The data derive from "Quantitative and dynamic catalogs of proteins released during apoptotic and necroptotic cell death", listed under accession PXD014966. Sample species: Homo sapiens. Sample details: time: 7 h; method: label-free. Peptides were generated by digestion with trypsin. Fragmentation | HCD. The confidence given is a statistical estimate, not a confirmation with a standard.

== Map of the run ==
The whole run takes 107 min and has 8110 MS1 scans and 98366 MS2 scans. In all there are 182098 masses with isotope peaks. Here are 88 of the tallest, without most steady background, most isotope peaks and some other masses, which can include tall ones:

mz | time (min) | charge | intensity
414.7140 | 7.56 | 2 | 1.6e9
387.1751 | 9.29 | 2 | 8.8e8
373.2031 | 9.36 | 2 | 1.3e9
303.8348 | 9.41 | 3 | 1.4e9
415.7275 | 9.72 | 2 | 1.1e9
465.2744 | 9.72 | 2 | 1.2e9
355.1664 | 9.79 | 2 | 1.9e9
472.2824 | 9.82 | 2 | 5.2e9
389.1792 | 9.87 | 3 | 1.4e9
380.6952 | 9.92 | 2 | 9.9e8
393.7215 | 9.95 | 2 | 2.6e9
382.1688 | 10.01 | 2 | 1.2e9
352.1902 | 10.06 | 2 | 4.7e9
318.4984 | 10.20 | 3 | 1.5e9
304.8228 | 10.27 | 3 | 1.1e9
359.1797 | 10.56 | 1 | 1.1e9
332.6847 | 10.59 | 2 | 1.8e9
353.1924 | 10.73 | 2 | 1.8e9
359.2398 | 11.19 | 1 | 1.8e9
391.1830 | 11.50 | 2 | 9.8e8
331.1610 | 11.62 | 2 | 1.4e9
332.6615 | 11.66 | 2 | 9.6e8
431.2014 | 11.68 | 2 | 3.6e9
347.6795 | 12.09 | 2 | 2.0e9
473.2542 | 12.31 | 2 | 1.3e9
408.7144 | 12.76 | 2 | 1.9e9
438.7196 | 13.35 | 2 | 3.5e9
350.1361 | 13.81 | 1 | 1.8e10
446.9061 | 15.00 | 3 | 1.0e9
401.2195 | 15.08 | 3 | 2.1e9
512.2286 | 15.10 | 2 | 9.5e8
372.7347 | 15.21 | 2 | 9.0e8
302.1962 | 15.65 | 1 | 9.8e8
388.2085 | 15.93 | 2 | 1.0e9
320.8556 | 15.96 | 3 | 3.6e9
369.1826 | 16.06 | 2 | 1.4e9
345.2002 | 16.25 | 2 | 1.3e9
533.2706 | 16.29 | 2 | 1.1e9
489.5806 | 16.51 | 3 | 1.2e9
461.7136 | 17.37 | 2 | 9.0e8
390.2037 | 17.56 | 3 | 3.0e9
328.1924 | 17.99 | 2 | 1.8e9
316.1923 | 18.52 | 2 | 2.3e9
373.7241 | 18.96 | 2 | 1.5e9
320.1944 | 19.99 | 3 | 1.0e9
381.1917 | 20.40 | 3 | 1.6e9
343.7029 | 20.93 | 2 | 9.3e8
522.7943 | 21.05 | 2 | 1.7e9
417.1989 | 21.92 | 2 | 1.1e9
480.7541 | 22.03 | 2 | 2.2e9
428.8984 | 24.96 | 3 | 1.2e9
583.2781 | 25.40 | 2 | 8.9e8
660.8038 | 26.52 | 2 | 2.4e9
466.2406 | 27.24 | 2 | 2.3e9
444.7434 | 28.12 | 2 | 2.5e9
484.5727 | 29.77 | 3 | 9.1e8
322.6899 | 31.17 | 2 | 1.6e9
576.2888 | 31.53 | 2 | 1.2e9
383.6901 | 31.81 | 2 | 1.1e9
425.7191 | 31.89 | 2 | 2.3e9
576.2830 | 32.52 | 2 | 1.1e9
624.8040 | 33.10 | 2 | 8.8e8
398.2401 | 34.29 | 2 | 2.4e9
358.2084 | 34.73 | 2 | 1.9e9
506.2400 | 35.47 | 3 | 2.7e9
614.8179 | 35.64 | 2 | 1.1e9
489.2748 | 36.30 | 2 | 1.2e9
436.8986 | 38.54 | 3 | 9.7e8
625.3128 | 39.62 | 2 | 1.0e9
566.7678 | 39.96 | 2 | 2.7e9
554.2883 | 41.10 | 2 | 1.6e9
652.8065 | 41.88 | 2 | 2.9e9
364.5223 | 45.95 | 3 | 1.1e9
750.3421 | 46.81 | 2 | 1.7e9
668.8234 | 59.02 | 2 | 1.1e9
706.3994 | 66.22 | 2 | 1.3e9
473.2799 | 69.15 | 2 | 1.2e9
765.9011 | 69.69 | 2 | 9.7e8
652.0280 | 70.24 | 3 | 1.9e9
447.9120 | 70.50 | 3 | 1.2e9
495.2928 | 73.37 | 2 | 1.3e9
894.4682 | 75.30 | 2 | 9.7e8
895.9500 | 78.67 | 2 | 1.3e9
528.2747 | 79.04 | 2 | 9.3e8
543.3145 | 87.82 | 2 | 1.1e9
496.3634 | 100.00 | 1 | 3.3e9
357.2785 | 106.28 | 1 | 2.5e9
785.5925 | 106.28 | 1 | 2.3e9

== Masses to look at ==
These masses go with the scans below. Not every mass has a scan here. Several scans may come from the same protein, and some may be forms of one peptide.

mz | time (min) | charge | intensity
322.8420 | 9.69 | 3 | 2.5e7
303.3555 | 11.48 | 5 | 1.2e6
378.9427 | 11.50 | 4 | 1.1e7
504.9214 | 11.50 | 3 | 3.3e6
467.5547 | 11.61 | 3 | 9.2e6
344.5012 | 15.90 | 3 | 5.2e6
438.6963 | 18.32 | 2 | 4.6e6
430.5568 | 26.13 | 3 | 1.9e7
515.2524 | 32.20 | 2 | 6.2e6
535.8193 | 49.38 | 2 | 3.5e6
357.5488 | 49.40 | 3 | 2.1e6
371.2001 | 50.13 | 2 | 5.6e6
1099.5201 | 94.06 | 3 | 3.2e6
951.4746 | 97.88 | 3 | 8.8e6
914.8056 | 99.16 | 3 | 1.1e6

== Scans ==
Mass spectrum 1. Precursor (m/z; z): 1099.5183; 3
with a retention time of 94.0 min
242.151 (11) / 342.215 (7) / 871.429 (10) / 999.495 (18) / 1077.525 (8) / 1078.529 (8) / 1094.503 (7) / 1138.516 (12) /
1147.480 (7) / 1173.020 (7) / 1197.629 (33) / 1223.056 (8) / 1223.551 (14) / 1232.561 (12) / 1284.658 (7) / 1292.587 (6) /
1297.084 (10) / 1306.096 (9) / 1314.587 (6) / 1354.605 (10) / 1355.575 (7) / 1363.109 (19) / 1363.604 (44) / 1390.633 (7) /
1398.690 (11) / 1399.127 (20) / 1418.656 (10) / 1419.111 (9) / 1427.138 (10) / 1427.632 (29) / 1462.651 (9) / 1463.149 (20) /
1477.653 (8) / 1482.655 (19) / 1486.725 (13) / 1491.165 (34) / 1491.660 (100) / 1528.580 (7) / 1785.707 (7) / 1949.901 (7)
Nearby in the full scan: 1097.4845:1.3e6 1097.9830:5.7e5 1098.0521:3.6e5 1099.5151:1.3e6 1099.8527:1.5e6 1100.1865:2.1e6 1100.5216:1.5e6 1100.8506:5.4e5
Marked peaks:
242.15 → int AGI
871.43 → b8
999.50 → b9
1094.50 → b20++
1173.02 → b22-NH3++
1197.63 → b11
1223.06 → b23-H2O++
1223.55 → b23-NH3++
1284.66 → b12
1297.08 → b24-NH3++
1354.61 → b25-NH3++
1363.11 → b25++
1363.60 → b25++ isotope
1427.14 → b27++
1427.63 → b27++ isotope
1462.65 → b28++
1463.15 → b28++ isotope
1482.66 → b29-NH3++
1486.73 → b14
1491.17 → b29++
1491.66 → b29++ isotope
1949.90 → b18
Putative peptide: GILGYTEHQVVSSDFNSDTHSSTFDAGAGIAL
Confidence: very likely, 90%
Source protein: Glyceraldehyde-3-phosphate dehydrogenase (GAPDH, P04406)

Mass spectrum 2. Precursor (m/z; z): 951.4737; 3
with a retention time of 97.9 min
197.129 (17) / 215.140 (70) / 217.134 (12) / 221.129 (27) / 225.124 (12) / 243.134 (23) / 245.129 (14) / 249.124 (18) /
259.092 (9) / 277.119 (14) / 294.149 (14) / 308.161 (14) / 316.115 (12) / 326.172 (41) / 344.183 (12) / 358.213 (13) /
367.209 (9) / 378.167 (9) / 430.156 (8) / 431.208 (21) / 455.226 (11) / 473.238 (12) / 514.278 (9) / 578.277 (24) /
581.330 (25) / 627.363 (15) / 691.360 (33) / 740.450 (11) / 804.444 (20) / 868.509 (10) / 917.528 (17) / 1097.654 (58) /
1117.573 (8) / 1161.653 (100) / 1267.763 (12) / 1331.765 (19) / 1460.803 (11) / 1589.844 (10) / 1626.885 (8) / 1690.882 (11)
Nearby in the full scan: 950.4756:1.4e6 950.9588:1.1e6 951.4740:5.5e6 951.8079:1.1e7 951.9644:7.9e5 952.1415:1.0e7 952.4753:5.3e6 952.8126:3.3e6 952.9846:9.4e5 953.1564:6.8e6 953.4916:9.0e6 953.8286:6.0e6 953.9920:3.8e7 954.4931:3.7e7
Marked peaks:
215.14 → a2
217.13 → int PF-CO
221.13 → int TF-CO
225.12 → b2-H2O
243.13 → b2
245.13 → int PF
249.12 → int TF
259.09 → int EE
277.12 → y2-NH3
294.15 → y2
316.12 → int GEE
326.17 → b3-H2O
344.18 → b3
358.21 → int LPF
367.21 → y3-CH4SO
378.17 → int TFE
430.16 → int ENGE
431.21 → y3
473.24 → b4-H2O
514.28 → y4-CH4SO
578.28 → y4
581.33 → y9++
627.36 → y5-CH4SO
691.36 → y5
740.45 → y6-CH4SO
804.44 → y6
917.53 → y7
1097.65 → y9-CH4SO
1161.65 → y9
1267.76 → y11-CH4SO
1331.77 → y11
1460.80 → y12
1589.84 → y13
1626.89 → y14-CH4SO
1690.88 → y14
Putative peptide: EITFENGEELTEEGLPFLILFHM[Oxidation]K
Confidence: near certain, 99%
Source protein: Endoplasmic reticulum resident protein 44 (ERP44, Q9BS26)

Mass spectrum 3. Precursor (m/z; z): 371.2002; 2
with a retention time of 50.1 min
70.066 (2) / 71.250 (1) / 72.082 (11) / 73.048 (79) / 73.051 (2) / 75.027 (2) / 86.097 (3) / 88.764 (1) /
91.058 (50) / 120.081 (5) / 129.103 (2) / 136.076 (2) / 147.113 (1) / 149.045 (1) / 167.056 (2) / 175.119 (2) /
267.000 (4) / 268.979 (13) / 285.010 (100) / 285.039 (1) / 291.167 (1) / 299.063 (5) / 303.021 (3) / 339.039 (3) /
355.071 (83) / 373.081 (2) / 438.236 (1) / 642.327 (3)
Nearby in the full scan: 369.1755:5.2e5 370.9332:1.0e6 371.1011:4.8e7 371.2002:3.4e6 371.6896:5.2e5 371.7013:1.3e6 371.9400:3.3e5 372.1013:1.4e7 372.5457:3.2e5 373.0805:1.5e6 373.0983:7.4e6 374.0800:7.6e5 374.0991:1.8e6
Marked peaks:
72.08 → Imm-V
120.08 → Imm-F
129.10 → a2
147.11 → y1
291.17 → y3
438.24 → y4
642.33 → y6
Putative peptide: VGFFGSK
Confidence: very likely, 90%
Source protein: Dedicator of cytokinesis protein 8 (DOCK8, Q8NF50)

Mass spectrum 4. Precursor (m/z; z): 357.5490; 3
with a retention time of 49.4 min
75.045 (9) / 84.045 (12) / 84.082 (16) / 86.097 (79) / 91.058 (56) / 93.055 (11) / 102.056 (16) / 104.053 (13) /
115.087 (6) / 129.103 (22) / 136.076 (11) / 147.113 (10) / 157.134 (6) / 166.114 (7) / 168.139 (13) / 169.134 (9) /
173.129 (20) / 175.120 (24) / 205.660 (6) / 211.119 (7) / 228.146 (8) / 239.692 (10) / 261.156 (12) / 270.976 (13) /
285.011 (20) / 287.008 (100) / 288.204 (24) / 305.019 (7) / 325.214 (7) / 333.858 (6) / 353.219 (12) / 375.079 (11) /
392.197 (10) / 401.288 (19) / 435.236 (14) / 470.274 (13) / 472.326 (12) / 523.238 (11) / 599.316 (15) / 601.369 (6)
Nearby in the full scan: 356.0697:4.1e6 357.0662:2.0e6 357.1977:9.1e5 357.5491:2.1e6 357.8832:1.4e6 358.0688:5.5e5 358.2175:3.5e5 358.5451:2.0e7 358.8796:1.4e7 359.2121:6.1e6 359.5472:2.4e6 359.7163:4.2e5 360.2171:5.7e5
Marked peaks:
84.05 → Imm-E-H2O
86.10 → Imm-L/I
102.06 → Imm-E
175.12 → y1
211.12 → b2-NH3
228.15 → b2
288.20 → y2
401.29 → y3
470.27 → b4
472.33 → y4
599.32 → b5
601.37 → y5
Putative peptide: ARLEEALLR
Confidence: near certain, 99%
Source protein: Dedicator of cytokinesis protein 8 (DOCK8, Q8NF50)

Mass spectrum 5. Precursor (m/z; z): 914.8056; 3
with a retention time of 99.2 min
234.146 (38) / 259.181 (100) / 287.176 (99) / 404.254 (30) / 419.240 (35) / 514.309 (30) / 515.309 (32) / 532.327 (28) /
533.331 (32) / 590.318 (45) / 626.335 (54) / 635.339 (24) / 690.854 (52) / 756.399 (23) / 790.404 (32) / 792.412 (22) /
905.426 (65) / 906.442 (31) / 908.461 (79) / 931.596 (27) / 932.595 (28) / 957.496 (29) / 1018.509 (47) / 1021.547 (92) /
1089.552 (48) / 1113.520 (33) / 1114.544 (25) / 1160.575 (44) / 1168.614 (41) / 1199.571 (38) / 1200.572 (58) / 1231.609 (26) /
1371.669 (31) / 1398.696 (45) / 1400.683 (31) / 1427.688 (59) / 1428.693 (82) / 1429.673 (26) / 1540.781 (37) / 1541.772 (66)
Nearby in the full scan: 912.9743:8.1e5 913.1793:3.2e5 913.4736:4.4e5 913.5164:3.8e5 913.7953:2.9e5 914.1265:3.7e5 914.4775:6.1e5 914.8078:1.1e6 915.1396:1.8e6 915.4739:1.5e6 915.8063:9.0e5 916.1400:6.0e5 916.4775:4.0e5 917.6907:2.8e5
Marked peaks:
234.15 → y2
404.25 → y4
590.32 → y6
626.34 → b11-H2O++
635.34 → b11++
690.85 → b12-H2O++
756.40 → b13++
790.40 → y8
905.43 → y9
908.46 → b8
1018.51 → y10
1021.55 → b9
1089.55 → y11
1160.58 → y12
1168.61 → b10
1231.61 → y13
1398.70 → b12
Putative peptide: [Gln->pyro-Glu]-QQHFLTGLLFTELAAALDAEGEGISK
Confidence: near certain, 99%
Source protein: Dedicator of cytokinesis protein 8 (DOCK8, Q8NF50)

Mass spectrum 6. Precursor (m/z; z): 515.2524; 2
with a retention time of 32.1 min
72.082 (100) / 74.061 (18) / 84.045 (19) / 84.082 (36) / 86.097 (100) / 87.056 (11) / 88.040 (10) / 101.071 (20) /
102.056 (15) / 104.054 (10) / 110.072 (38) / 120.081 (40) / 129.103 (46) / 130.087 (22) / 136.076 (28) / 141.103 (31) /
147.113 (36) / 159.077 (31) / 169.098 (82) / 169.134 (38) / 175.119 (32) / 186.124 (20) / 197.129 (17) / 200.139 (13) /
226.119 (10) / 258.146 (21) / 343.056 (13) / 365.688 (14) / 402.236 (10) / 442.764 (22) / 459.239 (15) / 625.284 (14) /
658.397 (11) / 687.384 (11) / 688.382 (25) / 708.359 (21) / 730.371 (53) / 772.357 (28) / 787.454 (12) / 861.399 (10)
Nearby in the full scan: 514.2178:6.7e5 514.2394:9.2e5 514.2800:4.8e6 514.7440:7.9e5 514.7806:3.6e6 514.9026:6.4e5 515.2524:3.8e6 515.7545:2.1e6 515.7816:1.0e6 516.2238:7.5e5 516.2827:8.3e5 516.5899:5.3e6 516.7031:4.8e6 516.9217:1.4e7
Marked peaks:
72.08 → Imm-V
74.06 → a1
84.05 → Imm-E-H2O
84.08 → Imm-K-NH3
102.06 → Imm-E
104.05 → Imm-M
120.08 → Imm-F
129.10 → y1-H2O
130.09 → y1-NH3
147.11 → y1
159.08 → b2
258.15 → b3
625.28 → y5
708.36 → y6-CH4SO
772.36 → y6
Putative peptide: TGVFTTM[Oxidation]EK
Confidence: near certain, 98%
Source protein: Glyceraldehyde-3-phosphate dehydrogenase (GAPDH, P04406)

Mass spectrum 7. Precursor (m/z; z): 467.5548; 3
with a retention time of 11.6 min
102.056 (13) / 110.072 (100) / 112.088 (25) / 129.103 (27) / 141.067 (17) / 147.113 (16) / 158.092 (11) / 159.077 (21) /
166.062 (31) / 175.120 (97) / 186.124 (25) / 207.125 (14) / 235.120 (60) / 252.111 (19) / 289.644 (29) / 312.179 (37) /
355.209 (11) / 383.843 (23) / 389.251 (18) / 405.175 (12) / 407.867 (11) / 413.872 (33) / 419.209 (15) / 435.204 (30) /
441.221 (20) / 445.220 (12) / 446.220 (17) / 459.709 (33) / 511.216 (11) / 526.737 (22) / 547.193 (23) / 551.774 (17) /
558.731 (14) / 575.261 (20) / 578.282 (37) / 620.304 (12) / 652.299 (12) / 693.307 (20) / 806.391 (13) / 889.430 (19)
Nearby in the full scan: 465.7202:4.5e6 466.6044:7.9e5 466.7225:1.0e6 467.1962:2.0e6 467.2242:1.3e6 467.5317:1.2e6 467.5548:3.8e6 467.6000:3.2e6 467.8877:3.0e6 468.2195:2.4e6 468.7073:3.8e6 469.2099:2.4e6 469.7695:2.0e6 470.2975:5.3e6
Marked peaks:
102.06 → Imm-E
110.07 → Imm-H
112.09 → Imm-R-NH3
158.09 → y1-NH3
175.12 → y1
207.13 → a2
235.12 → b2
252.11 → int HN
289.64 → y4++
312.18 → y2
435.20 → y10+++
441.22 → y3
446.22 → precursor-CH4SO+++
575.26 → y9-NH3++
578.28 → y4
620.30 → y10-CH4SO++
652.30 → y10++
693.31 → y5
806.39 → y6
889.43 → y7-CH4SO
Putative peptide: PHNVM[Oxidation]IDHEHR
Confidence: near certain, 99%
Source protein: Casein kinase II subunit alpha (CSNK2A1, P68400) (or a close relative)

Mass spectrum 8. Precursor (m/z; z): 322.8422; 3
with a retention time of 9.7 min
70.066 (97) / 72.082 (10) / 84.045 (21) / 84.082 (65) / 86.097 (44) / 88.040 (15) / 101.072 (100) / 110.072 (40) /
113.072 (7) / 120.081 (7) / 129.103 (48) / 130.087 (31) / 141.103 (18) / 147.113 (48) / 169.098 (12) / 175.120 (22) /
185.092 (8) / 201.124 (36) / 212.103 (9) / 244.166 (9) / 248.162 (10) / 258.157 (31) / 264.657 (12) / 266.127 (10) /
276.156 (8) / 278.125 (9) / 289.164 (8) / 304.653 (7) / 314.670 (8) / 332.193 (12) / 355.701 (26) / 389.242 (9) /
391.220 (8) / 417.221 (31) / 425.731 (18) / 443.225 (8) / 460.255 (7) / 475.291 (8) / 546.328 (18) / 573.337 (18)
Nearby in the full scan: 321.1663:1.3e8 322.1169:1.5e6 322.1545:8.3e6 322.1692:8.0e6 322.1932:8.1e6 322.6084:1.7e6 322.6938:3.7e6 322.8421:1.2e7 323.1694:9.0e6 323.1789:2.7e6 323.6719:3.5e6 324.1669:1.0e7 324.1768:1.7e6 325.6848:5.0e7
Marked peaks:
84.05 → Imm-Q-NH3
84.08 → Imm-K-NH3
86.10 → Imm-L/I
101.07 → a1
110.07 → Imm-H
129.10 → y1-H2O
130.09 → y1-NH3
147.11 → y1
201.12 → y2-NH3
266.13 → int GAH
332.19 → y4
355.70 → y7++
391.22 → y8++
443.23 → y5-NH3
460.26 → y5
573.34 → y6
Putative peptide: [Carbamidomethyl]-AGAHLQGGAK
Confidence: likely, 65%
Source protein: Glyceraldehyde-3-phosphate dehydrogenase (GAPDH, P04406), if the peptide is right

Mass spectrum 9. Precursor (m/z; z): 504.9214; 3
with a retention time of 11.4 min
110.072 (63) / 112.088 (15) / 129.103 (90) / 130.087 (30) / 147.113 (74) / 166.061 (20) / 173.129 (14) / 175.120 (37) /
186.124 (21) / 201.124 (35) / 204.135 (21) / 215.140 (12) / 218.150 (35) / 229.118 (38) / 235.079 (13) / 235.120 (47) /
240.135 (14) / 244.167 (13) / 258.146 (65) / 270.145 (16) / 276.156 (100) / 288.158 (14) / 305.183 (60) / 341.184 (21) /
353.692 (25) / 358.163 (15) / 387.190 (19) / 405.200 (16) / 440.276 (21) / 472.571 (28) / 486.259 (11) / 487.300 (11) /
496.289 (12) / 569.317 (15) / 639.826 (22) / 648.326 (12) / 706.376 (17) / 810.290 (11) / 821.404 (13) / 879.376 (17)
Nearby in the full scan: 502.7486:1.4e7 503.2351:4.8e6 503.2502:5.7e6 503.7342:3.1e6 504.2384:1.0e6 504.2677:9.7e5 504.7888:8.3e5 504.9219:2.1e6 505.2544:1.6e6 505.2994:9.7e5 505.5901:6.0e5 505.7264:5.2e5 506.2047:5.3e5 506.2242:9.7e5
Marked peaks:
110.07 → Imm-H
112.09 → Imm-R-NH3
129.10 → y1-H2O
130.09 → y1-NH3
147.11 → y1
235.12 → b2
276.16 → y4-H2O++
353.69 → y5++
440.28 → y3
472.57 → y11+++
569.32 → y4
639.83 → y10++
706.38 → y5
821.40 → y6
Putative peptide: PHNVMIDHEHRK
Confidence: near certain, 99%
Source protein: Casein kinase II subunit alpha (CSNK2A1, P68400) (or a close relative)

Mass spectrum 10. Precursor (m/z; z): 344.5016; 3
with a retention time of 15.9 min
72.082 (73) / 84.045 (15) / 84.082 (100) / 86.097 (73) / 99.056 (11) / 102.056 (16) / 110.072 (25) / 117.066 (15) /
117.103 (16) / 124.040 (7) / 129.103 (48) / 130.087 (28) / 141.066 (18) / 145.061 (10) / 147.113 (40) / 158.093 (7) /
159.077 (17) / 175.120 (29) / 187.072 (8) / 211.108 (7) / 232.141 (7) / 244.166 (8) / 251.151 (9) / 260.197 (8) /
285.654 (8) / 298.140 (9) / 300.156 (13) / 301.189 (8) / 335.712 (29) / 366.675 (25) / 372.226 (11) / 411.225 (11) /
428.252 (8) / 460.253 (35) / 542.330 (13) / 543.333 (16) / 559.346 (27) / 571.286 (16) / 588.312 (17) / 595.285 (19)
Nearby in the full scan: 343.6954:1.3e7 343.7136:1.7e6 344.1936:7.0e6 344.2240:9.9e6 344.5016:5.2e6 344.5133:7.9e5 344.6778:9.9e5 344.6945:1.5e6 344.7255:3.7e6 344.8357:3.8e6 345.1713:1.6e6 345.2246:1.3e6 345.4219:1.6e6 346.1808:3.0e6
Marked peaks:
84.05 → Imm-E-H2O
86.10 → Imm-L/I
102.06 → Imm-E
110.07 → Imm-H
158.09 → y1-NH3
159.08 → a2
175.12 → y1
187.07 → b2
300.16 → b3
366.68 → y5++
595.29 → y4
Putative peptide: GELHEQYR
Confidence: near certain, 99%
Source protein: Dedicator of cytokinesis protein 8 (DOCK8, Q8NF50)

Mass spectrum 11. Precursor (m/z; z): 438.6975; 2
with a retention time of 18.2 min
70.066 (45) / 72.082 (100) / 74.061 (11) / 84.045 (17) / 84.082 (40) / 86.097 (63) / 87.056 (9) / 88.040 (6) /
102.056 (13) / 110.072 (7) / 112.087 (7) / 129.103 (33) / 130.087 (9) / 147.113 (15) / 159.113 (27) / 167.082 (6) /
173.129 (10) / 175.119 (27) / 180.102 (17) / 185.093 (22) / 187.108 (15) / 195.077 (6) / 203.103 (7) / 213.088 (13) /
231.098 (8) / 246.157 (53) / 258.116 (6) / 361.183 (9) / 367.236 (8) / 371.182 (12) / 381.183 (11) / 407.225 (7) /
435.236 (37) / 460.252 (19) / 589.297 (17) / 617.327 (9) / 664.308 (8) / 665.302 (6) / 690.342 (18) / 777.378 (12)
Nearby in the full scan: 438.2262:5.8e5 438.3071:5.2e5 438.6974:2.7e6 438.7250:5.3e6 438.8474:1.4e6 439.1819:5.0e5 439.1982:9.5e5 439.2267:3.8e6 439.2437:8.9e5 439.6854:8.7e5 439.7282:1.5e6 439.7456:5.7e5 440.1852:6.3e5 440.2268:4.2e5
Marked peaks:
70.07 → Imm-P
87.06 → Imm-N
88.04 → a1
112.09 → Imm-R-NH3
175.12 → y1
185.09 → a2
195.08 → b2-H2O
213.09 → b2
381.18 → y6++
435.24 → y3
664.31 → y5
Putative peptide: DPNDPYR
Confidence: very likely, 95%
Source protein: AP-3 complex subunit delta-1 (AP3D1, O14617)
Probably co-isolated: VSTEVDAR/2 at m/z 438.72, with b2 187.11, y2 246.16, y3 361.18, y4 460.25, y5 589.30, y6 690.34, y7 777.38

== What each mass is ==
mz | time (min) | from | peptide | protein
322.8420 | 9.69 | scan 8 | [Carbamidomethyl]-AGAHLQGGAK (uncertain) | GAPDH, if the peptide is right
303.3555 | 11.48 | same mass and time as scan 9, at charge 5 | PHNVMIDHEHRK | CSNK2A1 (or a close relative)
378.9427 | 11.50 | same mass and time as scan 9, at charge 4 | PHNVMIDHEHRK | CSNK2A1 (or a close relative)
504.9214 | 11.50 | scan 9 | PHNVMIDHEHRK | CSNK2A1 (or a close relative)
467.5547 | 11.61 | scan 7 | PHNVM[Oxidation]IDHEHR | CSNK2A1 (or a close relative)
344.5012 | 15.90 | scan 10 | GELHEQYR | DOCK8
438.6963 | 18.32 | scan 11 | DPNDPYR | AP3D1
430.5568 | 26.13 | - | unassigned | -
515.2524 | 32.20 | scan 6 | TGVFTTM[Oxidation]EK | GAPDH
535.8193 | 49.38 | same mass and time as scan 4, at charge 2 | ARLEEALLR | DOCK8
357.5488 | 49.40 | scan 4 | ARLEEALLR | DOCK8
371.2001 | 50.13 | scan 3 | VGFFGSK | DOCK8
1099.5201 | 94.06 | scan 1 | GILGYTEHQVVSSDFNSDTHSSTFDAGAGIAL | GAPDH
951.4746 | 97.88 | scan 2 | EITFENGEELTEEGLPFLILFHM[Oxidation]K | ERP44
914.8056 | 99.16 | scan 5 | [Gln->pyro-Glu]-QQHFLTGLLFTELAAALDAEGEGISK | DOCK8

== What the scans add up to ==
- Scans 1 and 6: 2 peptides of Glyceraldehyde-3-phosphate dehydrogenase (GAPDH, P04406). These scans cover residues 99-107 and 272-303 of its 335 residues. Scan 8 may belong here too.
- Scans 3, 4, 5 and 10: 4 peptides of Dedicator of cytokinesis protein 8 (DOCK8, Q8NF50). These scans cover residues 1155-1180, 1362-1370, 1797-1803 and 1907-1914 of its 2099 residues.
- Scans 7 and 9: 2 peptides of Casein kinase II subunit alpha (CSNK2A1, P68400). These scans cover residues 159-170 of its 391 residues. Each could also come from a close relative.